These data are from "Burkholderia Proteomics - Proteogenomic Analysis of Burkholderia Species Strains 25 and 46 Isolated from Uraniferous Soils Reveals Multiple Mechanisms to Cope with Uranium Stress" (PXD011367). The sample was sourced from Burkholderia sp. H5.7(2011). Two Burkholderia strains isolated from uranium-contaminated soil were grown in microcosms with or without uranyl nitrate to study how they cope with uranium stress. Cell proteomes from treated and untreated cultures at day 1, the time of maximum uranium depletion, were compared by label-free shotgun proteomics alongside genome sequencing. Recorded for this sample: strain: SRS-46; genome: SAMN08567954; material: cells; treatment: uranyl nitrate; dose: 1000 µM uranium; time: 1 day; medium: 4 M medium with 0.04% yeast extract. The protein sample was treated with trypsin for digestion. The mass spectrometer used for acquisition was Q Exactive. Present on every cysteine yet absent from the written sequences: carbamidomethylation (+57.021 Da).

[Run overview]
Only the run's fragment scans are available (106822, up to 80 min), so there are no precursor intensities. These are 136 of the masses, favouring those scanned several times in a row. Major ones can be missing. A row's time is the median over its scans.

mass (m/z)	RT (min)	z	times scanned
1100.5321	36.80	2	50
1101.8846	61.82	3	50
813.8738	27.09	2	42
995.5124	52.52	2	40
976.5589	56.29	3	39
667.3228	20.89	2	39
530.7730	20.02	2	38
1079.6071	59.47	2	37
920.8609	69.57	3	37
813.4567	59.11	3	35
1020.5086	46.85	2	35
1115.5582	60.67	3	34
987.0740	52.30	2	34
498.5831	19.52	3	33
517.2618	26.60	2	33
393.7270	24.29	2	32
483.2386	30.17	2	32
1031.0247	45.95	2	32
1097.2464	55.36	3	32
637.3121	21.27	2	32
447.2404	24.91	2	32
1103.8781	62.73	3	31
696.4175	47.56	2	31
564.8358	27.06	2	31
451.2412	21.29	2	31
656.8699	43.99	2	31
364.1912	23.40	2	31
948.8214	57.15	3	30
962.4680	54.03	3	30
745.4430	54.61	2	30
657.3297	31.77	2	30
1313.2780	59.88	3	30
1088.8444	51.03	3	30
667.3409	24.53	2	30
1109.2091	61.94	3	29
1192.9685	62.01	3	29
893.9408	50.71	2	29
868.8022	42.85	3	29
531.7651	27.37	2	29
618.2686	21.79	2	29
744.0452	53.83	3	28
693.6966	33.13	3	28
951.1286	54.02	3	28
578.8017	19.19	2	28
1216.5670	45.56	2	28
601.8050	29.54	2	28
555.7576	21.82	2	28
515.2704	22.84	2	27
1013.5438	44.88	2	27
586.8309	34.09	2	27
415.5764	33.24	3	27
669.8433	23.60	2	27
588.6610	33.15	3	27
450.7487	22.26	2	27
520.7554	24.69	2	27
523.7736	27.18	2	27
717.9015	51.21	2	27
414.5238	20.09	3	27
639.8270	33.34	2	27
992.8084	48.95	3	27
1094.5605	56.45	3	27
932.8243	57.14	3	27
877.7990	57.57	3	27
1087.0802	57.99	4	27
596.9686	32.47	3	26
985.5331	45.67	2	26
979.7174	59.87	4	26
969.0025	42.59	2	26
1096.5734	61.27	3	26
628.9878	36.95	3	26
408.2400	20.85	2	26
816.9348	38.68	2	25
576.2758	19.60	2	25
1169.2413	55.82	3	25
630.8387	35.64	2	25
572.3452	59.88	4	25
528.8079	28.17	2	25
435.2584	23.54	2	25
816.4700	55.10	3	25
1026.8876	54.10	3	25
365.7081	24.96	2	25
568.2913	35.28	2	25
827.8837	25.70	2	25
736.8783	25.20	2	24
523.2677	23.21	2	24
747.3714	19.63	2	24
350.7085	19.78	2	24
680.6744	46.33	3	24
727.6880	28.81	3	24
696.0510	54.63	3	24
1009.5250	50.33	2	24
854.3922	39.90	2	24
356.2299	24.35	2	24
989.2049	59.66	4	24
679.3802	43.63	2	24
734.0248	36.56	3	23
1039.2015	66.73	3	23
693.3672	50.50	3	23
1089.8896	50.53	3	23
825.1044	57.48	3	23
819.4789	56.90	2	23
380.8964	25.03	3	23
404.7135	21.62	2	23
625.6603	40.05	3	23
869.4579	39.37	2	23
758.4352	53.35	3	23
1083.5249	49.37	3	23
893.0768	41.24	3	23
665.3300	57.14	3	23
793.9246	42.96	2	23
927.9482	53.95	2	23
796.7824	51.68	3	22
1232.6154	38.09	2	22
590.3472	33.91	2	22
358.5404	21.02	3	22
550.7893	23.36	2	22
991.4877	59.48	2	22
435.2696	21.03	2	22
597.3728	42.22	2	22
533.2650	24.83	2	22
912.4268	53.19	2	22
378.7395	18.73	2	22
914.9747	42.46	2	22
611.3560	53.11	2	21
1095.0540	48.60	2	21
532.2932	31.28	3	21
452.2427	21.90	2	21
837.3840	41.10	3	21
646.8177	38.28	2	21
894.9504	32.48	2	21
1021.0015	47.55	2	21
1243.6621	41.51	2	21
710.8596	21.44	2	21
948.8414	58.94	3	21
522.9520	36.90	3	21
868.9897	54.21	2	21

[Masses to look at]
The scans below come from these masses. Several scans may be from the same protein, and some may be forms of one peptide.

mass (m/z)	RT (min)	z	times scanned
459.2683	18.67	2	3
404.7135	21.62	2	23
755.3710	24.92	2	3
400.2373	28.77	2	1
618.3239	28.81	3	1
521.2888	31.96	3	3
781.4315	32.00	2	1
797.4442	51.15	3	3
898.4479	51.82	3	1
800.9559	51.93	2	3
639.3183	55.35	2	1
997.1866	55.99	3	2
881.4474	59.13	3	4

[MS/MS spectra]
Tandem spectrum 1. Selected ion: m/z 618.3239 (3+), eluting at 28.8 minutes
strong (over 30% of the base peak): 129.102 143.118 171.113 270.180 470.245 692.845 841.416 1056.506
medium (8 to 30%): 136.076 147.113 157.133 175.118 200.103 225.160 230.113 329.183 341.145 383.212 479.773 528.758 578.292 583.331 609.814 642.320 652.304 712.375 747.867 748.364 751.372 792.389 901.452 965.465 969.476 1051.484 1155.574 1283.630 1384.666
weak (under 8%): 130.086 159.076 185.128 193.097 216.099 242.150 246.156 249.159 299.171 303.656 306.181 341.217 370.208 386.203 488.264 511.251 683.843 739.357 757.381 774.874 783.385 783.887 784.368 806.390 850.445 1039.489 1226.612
Labelled peaks:
  175.118 y_1 +R
  246.156 y_2 +A
  383.212 y_3 +H
  470.245 y_4 +S
  583.331 y_5 +I
  712.375 y_6 +E
  841.416 y_7 +E
  969.476 y_8 +Q
  1056.506 y_9 +S
  528.758 y_9²⁺
  1155.574 y_10 +V
  578.292 y_10²⁺
  1226.612 y_11 +A
  1283.630 y_12 +G
  642.320 y_12²⁺
  1384.666 y_13 +T
  692.845 y_13²⁺
  792.389 y_15²⁺ +AQ
  171.113 b_2 +VA
  270.180 b_3 +V
  341.217 b_4 +A
  1039.489 y_9-NH3
  683.843 y_13-H2O²⁺
  747.867 y_14-H2O²⁺
  748.364 y_14-NH3²⁺
  783.385 y_15-H2O²⁺
  783.887 y_15-NH3²⁺
  143.118 a_2
  159.076 int(TG)
  200.103 int(AQ)
  216.099 int(SQ)
  230.113 int(QT)
  242.150 int(AVA)
  299.171 int(VAQ)
  329.183 int(TGAV)
  370.208 int(AVAQ)
  386.203 int(AVSQ)
Ranked matches:
- VAVAQTGAVSQEEISHAR (99%)
Source protein: EmrA/EmrK family multidrug efflux transporter periplasmic adaptor subunit (C5615_30860, A0A2S8IBP1, Burkholderia cepacia)

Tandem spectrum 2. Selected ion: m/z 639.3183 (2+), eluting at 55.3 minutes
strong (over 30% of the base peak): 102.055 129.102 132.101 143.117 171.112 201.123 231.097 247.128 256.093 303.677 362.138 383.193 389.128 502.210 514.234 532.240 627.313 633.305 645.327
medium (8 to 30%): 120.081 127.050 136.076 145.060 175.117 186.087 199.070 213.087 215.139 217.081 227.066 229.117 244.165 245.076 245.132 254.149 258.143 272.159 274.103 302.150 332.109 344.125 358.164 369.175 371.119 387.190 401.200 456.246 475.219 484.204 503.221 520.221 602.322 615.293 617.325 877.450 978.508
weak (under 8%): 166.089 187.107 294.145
Labelled peaks:
  132.101 y_1 +L
  247.128 y_2 +D
  520.221 y_5 +GSE
  633.305 y_6 +L
  171.112 b_2 +GI
  272.159 b_3 +T
  401.200 b_4 +E
  532.240 b_5 +M
  645.327 b_6 +L
  229.117 y_2-H2O
  358.164 y_3-H2O
  502.210 y_5-H2O
  615.293 y_6-H2O
  254.149 b_3-H2O
  383.193 b_4-H2O
  514.234 b_5-H2O
  627.313 b_6-H2O
  143.117 a_2
  244.165 a_3
  127.050 int(GS-H2O)
  145.060 int(GS)
  199.070 int(SE-H2O)
  213.087 int(TE-H2O)
  215.139 int(IT)
  217.081 int(SE)
  227.066 int(ED-H2O)
  231.097 int(TE)
  245.076 int(ED)
  245.132 int(ML)
  256.093 int(GSE-H2O)
  258.143 int(LGS)
  274.103 int(GSE)
  332.109 int(SED)
  344.125 int(TEM-H2O)
  362.138 int(TEM)
  389.128 int(GSED)
  475.219 int(ITEM)
  102.055 imm(E)
Ranked matches:
- GITEMLLGSEDL (99%)
Source protein: Acetolactate synthase (ilvB, A0A2S8ITY6, Burkholderia cepacia)

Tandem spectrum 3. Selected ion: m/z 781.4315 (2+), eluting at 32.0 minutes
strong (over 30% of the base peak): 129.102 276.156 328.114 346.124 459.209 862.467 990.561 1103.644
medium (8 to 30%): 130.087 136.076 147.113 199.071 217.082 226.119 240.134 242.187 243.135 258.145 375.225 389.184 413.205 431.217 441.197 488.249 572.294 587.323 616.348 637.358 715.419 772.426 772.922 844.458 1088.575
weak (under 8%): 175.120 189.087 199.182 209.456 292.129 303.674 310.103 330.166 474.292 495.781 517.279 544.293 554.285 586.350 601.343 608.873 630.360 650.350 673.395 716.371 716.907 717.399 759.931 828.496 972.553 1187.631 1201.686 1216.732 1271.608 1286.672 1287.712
Labelled peaks:
  147.113 y_1 +K
  276.156 y_2 +E
  375.225 y_3 +V
  474.292 y_4 +V
  637.358 y_5 +Y
  862.467 y_7 +PQ
  990.561 y_8 +K
  495.781 y_8²⁺
  1103.644 y_9 +I
  1216.732 y_10 +I
  608.873 y_10²⁺
  673.395 y_11²⁺ +E
  716.907 y_12²⁺ +S
  217.082 b_2 +ES
  346.124 b_3 +E
  459.209 b_4 +I
  572.294 b_5 +I
  1088.575 b_9
  1187.631 b_10 +V
  129.102 y_1-H2O
  130.087 y_1-NH3
  258.145 y_2-H2O
  844.458 y_7-H2O
  972.553 y_8-H2O
  199.071 b_2-H2O
  328.114 b_3-H2O
  441.197 b_4-H2O
  554.285 b_5-H2O
  189.087 a_2
  431.217 a_4
  772.426 precursor-H2O²⁺
  772.922 precursor-NH3²⁺
  226.119 int(PQ)
  242.187 int(IK)
  243.135 int(EI)
  292.129 int(QY)
  330.166 int(SEI)
  389.184 int(PQY)
  488.249 int(PQYV)
  517.279 int(KPQY)
  587.323 int(PQYVV)
  136.076 imm(Y)
Ranked matches:
- ESEIIKPQYVVEK (99%)
Source protein: Acetolactate synthase (ilvB, A0A2S8ITY6, Burkholderia cepacia)

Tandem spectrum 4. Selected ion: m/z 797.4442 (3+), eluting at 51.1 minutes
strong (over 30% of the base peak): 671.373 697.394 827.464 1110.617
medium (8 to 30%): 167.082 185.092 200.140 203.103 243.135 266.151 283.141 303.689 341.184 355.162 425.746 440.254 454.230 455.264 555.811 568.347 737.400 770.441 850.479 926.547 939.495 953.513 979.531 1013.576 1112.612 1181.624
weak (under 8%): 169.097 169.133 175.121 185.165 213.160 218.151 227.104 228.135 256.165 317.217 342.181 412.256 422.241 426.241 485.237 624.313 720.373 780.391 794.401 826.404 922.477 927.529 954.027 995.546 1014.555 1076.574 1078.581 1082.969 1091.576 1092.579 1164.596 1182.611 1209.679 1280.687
Labelled peaks:
  218.151 y_2 +AK
  317.217 y_3 +V
  671.373 y_6 +PEQ
  770.441 y_7 +V
  827.464 y_8 +G
  1013.576 y_10 +SV
  1110.617 y_11 +P
  555.811 y_11²⁺
  1209.679 y_12 +V
  485.237 b_5
  826.404 b_8 +PPF
  939.495 b_9 +L
  1181.624 b_11 +IE
  1280.687 b_12 +V
  200.140 y_2-H2O
  995.546 y_10-H2O
  922.477 b_9-NH3
  1164.596 b_11-NH3
  167.082 int(PS-H2O)
  169.097 int(AP)
  185.092 int(PS)
  227.104 int(PE)
  228.135 int(QV)
  243.135 int(IE)
  256.165 int(VGV)
  341.184 int(PSVG)
  342.181 int(PPF)
  355.162 int(PEQ)
  440.254 int(PSVGV)
  454.230 int(VPEQ)
  455.264 int(PPFL)
  568.347 int(PPFLI)
  697.394 int(PPFLIE)
Ranked matches:
- TAPTNPPFLIEVPSVGVPEQVAK (90%)
Source protein: ABC-type transport auxiliary lipoprotein component domain-containing protein (WL73_15525, A0A107FXX4, Burkholderia ubonensis)

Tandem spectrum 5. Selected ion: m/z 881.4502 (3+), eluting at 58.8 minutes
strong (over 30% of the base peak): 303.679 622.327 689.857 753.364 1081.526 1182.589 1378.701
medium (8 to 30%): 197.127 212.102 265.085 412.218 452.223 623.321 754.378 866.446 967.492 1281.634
Labelled peaks:
  452.223 y_4
  622.327 y_6 +GL
  753.364 y_7 +M
  866.446 y_8 +L
  967.492 y_9 +T
  1081.526 y_10 +N
  1182.589 y_11 +T
  1281.634 y_12 +V
  1378.701 y_13 +P
  689.857 y_13²⁺
  197.127 int(PV)
  412.218 int(PVTN)
Ranked matches:
- ELNQFADLLGYPVTNTLMGLGGYR (90%)
Source protein: Acetolactate synthase (ilvB, A0A2S8ITY6, Burkholderia cepacia)

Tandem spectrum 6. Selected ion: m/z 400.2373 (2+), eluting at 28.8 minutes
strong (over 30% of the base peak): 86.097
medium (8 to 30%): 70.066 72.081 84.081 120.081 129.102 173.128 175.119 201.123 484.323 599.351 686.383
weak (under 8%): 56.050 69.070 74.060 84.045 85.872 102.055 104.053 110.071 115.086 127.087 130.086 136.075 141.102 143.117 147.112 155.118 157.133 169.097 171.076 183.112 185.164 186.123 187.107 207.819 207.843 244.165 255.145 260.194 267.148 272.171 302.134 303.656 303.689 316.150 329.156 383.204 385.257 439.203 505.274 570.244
Labelled peaks:
  175.119 y_1 +R
  272.171 y_2 +P
  385.257 y_3 +L
  484.323 y_4 +V
  599.351 y_5 +D
  686.383 y_6 +S
  201.123 b_2 +IS
  316.150 b_3 +D
  255.145 y_2-NH3
  183.112 b_2-H2O
  173.128 a_2
  302.134 int(SDV)
  70.066 imm(P)
  72.081 imm(V)
  86.097 imm(L/I)
Ranked matches:
- ISDVLPR (99%)
Source protein: ATPase (E3D37_42320, A0AAX2RBW1, Burkholderia cepacia)

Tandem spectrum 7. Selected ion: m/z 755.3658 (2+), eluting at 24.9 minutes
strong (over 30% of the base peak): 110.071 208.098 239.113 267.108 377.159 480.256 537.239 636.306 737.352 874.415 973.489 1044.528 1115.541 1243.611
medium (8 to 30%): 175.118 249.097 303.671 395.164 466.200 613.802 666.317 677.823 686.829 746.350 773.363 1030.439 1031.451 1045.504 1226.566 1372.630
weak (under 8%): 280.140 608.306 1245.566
Labelled peaks:
  175.118 y_1 +R
  480.256 y_4 +AYA
  666.317 y_6 +AD
  737.352 y_7 +A
  874.415 y_8 +H
  973.489 y_9 +V
  1044.528 y_10 +A
  1115.541 y_11 +A
  1243.611 y_12 +Q
  1372.630 y_13 +E
  686.829 y_13²⁺
  267.108 b_2 +HE
  395.164 b_3 +Q
  466.200 b_4 +A
  537.239 b_5 +A
  636.306 b_6 +V
  773.363 b_7 +H
  1226.566 y_12-NH3
  613.802 y_12-NH3²⁺
  677.823 y_13-H2O²⁺
  249.097 b_2-H2O
  377.159 b_3-H2O
  239.113 a_2
  746.350 precursor-H2O²⁺
  280.140 int(HAA)
  110.071 imm(H)
Ranked matches:
- HEQAAVHAADAYAR (99%)
Source protein: Acetolactate synthase (ilvB, A0A2S8ITY6, Burkholderia cepacia)

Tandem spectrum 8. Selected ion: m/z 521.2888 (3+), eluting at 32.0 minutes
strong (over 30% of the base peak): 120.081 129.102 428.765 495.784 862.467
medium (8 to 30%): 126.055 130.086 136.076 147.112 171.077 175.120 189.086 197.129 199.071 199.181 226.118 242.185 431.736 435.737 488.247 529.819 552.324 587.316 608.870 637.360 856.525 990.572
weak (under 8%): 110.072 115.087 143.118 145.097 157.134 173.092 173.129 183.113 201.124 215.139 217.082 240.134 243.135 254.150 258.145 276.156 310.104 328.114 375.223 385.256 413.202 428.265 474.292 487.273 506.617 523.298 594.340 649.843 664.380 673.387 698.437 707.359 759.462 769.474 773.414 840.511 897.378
The same neutral mass as scan 3, at another charge and at about the same time. The peaks in common include that scan's y_3, y_4, y_5, y_7, y_8, y_8²⁺, y_10²⁺ and y_11²⁺.
Labelled peaks:
  147.112 y_1 +K
  276.156 y_2 +E
  375.223 y_3 +V
  474.292 y_4 +V
  637.360 y_5 +Y
  862.467 y_7 +PQ
  431.736 y_7²⁺
  990.572 y_8 +K
  495.784 y_8²⁺
  552.324 y_9²⁺ +I
  608.870 y_10²⁺ +I
  673.387 y_11²⁺ +E
  217.082 b_2 +ES
  129.102 y_1-H2O
  130.086 y_1-NH3
  258.145 y_2-H2O
  487.273 y_8-NH3²⁺
  664.380 y_11-H2O²⁺
  199.071 b_2-H2O
  328.114 b_3-H2O
  189.086 a_2
  488.247 int(PQYV)
  587.316 int(PQYVV)
  136.076 imm(Y)
Ranked matches:
- ESEIIKPQYVVEK (99%)
Source protein: Acetolactate synthase (ilvB, A0A2S8ITY6, Burkholderia cepacia)

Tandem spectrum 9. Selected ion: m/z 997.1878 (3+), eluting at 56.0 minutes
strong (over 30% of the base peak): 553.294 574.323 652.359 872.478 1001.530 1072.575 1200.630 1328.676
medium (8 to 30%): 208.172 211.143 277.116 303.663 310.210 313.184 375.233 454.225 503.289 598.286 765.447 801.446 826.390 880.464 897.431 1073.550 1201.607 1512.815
Labelled peaks:
  375.233 y_3 +TVR
  503.289 y_4 +Q
  574.323 y_5 +A
  801.446 y_7 +NL
  872.478 y_8 +A
  1001.530 y_9 +E
  1072.575 y_10 +A
  1200.630 y_11 +Q
  1328.676 y_12 +Q
  1512.815 y_14 +AL
  454.225 b_5
  553.294 b_6 +V
  652.359 b_7 +V
  765.447 b_8 +L
  880.464 b_9 +D
  211.143 int(PL)
  310.210 int(PLV)
  313.184 int(ALQ)
Ranked matches:
- AGDPLVVLDPADSQVALQQAEANLAQTVR (99%)
Source protein: EmrA/EmrK family multidrug efflux transporter periplasmic adaptor subunit (C5615_30860, A0A2S8IBP1, Burkholderia cepacia)

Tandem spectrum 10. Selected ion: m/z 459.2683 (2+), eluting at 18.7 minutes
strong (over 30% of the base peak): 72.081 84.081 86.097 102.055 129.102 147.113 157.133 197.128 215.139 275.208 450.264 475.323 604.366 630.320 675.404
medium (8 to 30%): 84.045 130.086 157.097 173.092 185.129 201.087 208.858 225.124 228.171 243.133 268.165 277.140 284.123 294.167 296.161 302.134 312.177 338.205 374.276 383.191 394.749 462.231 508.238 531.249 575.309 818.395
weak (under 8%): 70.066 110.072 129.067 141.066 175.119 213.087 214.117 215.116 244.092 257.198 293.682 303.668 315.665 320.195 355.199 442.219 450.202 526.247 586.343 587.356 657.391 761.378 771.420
Labelled peaks: -
Ranked matches: unassigned

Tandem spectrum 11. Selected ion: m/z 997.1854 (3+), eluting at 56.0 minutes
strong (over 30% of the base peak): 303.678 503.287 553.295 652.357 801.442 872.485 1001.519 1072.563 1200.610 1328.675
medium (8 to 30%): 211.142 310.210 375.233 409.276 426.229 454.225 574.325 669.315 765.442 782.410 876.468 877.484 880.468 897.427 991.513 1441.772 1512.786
The same precursor as scan 9 and at about the same time. Recurring here: scan 9's y_5, y_7, y_8, y_9, y_10, y_11, y_12 and y_14.
Labelled peaks:
  375.233 y_3 +TVR
  503.287 y_4 +Q
  574.325 y_5 +A
  801.442 y_7 +NL
  872.485 y_8 +A
  1001.519 y_9 +E
  1072.563 y_10 +A
  1200.610 y_11 +Q
  1328.675 y_12 +Q
  1441.772 y_13 +L
  1512.786 y_14 +A
  454.225 b_5
  553.295 b_6 +V
  652.357 b_7 +V
  765.442 b_8 +L
  880.468 b_9 +D
  426.229 a_5
  991.513 precursor-NH3³⁺
  211.142 int(PL)
  310.210 int(PLV)
  409.276 int(PLVV)
Ranked matches:
- AGDPLVVLDPADSQVALQQAEANLAQTVR (90%)
Source protein: EmrA/EmrK family multidrug efflux transporter periplasmic adaptor subunit (C5615_30860, A0A2S8IBP1, Burkholderia cepacia)

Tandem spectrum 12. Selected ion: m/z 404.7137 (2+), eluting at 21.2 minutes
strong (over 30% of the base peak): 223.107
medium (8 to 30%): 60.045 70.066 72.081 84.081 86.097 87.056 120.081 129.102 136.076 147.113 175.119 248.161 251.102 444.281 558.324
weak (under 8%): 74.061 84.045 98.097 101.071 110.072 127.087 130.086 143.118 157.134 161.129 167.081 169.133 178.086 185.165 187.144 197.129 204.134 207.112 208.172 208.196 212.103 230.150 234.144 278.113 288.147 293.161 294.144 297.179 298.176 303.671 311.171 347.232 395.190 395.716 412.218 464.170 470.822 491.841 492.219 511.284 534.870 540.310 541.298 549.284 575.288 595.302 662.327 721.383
Labelled peaks:
  147.113 y_1 +K
  248.161 y_2 +T
  347.232 y_3 +V
  444.281 y_4 +P
  558.324 y_5 +N
  721.383 y_6 +Y
  251.102 b_2 +SY
  129.102 y_1-H2O
  130.086 y_1-NH3
  230.150 y_2-H2O
  540.310 y_5-H2O
  541.298 y_5-NH3
  60.045 a_1
  223.107 a_2
  169.133 int(PV-CO)
  197.129 int(PV)
  212.103 int(NP)
  278.113 int(YN)
  298.176 int(PVT)
  311.171 int(NPV)
  412.218 int(NPVT)
  70.066 imm(P)
  72.081 imm(V)
  74.061 imm(T)
  84.081 imm(K-NH3)
  87.056 imm(N)
  136.076 imm(Y)
Ranked matches:
- SYNPVTK (99%)
Source protein: Acetolactate synthase (ilvB, A0A2S8ITY6, Burkholderia cepacia)

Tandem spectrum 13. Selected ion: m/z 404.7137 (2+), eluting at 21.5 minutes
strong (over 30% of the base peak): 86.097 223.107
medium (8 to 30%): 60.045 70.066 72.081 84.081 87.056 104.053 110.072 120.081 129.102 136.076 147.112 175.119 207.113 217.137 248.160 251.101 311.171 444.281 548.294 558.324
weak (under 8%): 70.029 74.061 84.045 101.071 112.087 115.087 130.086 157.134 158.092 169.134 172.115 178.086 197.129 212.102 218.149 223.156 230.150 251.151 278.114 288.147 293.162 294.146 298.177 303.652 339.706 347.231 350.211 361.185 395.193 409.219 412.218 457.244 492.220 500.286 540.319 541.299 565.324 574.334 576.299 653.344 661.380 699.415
Same precursor as scan 12 and at about the same time. Shared peaks include scan 12's b_2, y_1, y_2, y_3, y_4 and y_5.
Labelled peaks:
  147.112 y_1 +K
  248.160 y_2 +T
  347.231 y_3 +V
  444.281 y_4 +P
  558.324 y_5 +N
  251.101 b_2 +SY
  129.102 y_1-H2O
  130.086 y_1-NH3
  230.150 y_2-H2O
  541.299 y_5-NH3
  60.045 a_1
  223.107 a_2
  169.134 int(PV-CO)
  197.129 int(PV)
  212.102 int(NP)
  278.114 int(YN)
  298.177 int(PVT)
  311.171 int(NPV)
  412.218 int(NPVT)
  70.066 imm(P)
  72.081 imm(V)
  74.061 imm(T)
  84.081 imm(K-NH3)
  87.056 imm(N)
  136.076 imm(Y)
Ranked matches:
- SYNPVTK (99%)
Source protein: Acetolactate synthase (ilvB, A0A2S8ITY6, Burkholderia cepacia)

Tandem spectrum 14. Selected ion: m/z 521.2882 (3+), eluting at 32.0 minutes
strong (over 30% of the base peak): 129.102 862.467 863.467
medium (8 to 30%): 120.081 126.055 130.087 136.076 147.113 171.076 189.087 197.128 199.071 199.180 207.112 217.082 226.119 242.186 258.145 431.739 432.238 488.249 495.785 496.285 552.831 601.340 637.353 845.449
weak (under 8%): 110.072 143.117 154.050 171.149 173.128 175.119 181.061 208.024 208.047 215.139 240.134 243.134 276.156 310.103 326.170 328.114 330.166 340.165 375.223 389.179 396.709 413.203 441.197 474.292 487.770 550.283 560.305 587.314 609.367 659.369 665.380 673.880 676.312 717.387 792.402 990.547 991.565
Same precursor as scan 8 and at about the same time. The peaks in common include scan 8's y_1, y_2, y_3, y_4, y_5, y_7, y_7²⁺ and y_8²⁺.
Labelled peaks:
  147.113 y_1 +K
  276.156 y_2 +E
  375.223 y_3 +V
  474.292 y_4 +V
  637.353 y_5 +Y
  862.467 y_7 +PQ
  431.739 y_7²⁺
  495.785 y_8²⁺ +K
  217.082 b_2 +ES
  129.102 y_1-H2O
  130.087 y_1-NH3
  258.145 y_2-H2O
  199.071 b_2-H2O
  328.114 b_3-H2O
  441.197 b_4-H2O
  189.087 a_2
  330.166 int(SEI)
  389.179 int(PQY)
  488.249 int(PQYV)
  587.314 int(PQYVV)
  136.076 imm(Y)
  496.285 y_8²⁺ M+1
  863.467 y_7 M+1
Ranked matches:
- ESEIIKPQYVVEK (99%)
Source protein: Acetolactate synthase (ilvB, A0A2S8ITY6, Burkholderia cepacia)

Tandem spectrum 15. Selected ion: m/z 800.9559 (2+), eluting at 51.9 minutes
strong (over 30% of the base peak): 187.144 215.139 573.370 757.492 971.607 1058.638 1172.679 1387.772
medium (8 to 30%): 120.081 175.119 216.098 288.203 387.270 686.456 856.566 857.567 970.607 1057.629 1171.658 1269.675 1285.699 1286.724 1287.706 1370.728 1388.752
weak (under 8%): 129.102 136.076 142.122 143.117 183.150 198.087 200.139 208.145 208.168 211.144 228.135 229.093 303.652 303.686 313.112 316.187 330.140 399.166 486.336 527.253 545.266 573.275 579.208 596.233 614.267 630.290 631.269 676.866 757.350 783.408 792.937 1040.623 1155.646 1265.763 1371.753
Labelled peaks: -
Ranked matches: no confident match

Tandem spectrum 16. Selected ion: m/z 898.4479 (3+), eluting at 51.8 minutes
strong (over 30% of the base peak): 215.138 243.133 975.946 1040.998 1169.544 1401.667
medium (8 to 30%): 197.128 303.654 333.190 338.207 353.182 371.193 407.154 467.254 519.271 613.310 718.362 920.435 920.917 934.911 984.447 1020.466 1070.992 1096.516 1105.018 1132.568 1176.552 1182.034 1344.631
Labelled peaks:
  333.190 y_2 +WK
  519.271 y_3 +W
  718.362 y_5 +AQ
  1132.568 y_9
  1344.631 y_11 +PD
  1401.667 y_12 +G
  920.435 y_16²⁺
  984.447 y_17²⁺ +Q
  1040.998 y_18²⁺ +L
  1105.018 y_19²⁺ +Q
  1169.544 y_20²⁺ +E
  243.133 b_2 +EL
  613.310 b_5 +IEQ
  975.946 y_17-NH3²⁺
  1096.516 y_19-NH3²⁺
  338.207 b_3-H2O
  467.254 b_4-H2O
  215.138 a_2
Ranked matches:
- ELIEQLQTAEHGPDTEALAQWWK (99%)
Source protein: Acetolactate synthase (ilvB, A0A2S8ITY6, Burkholderia cepacia)

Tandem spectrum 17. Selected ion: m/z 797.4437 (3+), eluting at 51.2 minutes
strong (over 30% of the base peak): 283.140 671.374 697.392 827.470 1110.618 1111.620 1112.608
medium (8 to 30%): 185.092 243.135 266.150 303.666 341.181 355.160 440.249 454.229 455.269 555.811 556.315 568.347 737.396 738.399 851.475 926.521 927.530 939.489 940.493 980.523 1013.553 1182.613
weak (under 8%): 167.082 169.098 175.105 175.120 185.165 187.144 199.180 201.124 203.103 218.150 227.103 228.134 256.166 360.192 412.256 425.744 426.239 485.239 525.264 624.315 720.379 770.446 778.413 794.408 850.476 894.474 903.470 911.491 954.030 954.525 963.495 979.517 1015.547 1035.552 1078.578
Same precursor as scan 4 and at about the same time. Recurring here: scan 4's b_9, y_2, y_6, y_7, y_8, y_10, y_11 and y_11²⁺.
Labelled peaks:
  218.150 y_2 +AK
  671.374 y_6
  770.446 y_7 +V
  827.470 y_8 +G
  926.521 y_9 +V
  1013.553 y_10 +S
  1110.618 y_11 +P
  555.811 y_11²⁺
  485.239 b_5
  939.489 b_9
  201.124 y_2-NH3
  556.315 y_5-H2O
  1035.552 b_10-NH3
  256.166 int(VGV)
  341.181 int(PSVG)
  355.160 int(PEQ)
  440.249 int(PSVGV)
  454.229 int(VPEQ)
  455.269 int(PPFL)
  525.264 int(PEQVA)
  568.347 int(PPFLI)
  697.392 int(PPFLIE)
  927.530 y_9 M+1
  940.493 b_9 M+1
Ranked matches:
- TAPTNPPFLIEVPSVGVPEQVAK (90%)
Source protein: ABC-type transport auxiliary lipoprotein component domain-containing protein (WL73_15525, A0A107FXX4, Burkholderia ubonensis)

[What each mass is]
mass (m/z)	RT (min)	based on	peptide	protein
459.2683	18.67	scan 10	unknown	-
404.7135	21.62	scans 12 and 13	SYNPVTK	ilvB
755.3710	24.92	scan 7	HEQAAVHAADAYAR	ilvB
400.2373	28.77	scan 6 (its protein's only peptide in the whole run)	ISDVLPR	ATPase (A0AAX2RBW1) (rests on one peptide)
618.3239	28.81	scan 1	VAVAQTGAVSQEEISHAR	EmrA/EmrK family multidrug efflux transporter periplasmic adaptor subunit (A0A2S8IBP1)
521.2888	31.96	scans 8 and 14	ESEIIKPQYVVEK	ilvB
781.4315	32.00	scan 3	ESEIIKPQYVVEK	ilvB
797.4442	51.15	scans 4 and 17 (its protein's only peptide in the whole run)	TAPTNPPFLIEVPSVGVPEQVAK	ABC-type transport auxiliary lipoprotein component domain-containing protein (A0A107FXX4) (rests on one peptide)
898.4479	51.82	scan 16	ELIEQLQTAEHGPDTEALAQWWK	ilvB
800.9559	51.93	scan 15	unknown	-
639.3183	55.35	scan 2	GITEMLLGSEDL	ilvB
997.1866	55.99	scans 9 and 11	AGDPLVVLDPADSQVALQQAEANLAQTVR	EmrA/EmrK family multidrug efflux transporter periplasmic adaptor subunit (A0A2S8IBP1)
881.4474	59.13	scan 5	ELNQFADLLGYPVTNTLMGLGGYR	ilvB

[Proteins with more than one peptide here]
- Scans 1, 9 and 11: 2 peptides of EmrA/EmrK family multidrug efflux transporter periplasmic adaptor subunit (C5615_30860, A0A2S8IBP1, Burkholderia cepacia). These scans cover residues 84-112 and 146-163 of its 406 residues.
- Scans 2, 3, 5, 7, 8, 12, 13, 14 and 16: 6 peptides of Acetolactate synthase (ilvB, A0A2S8ITY6, Burkholderia cepacia). These scans cover residues 67-80, 199-205, 240-263, 346-368, 384-396 and 576-587 of its 587 residues.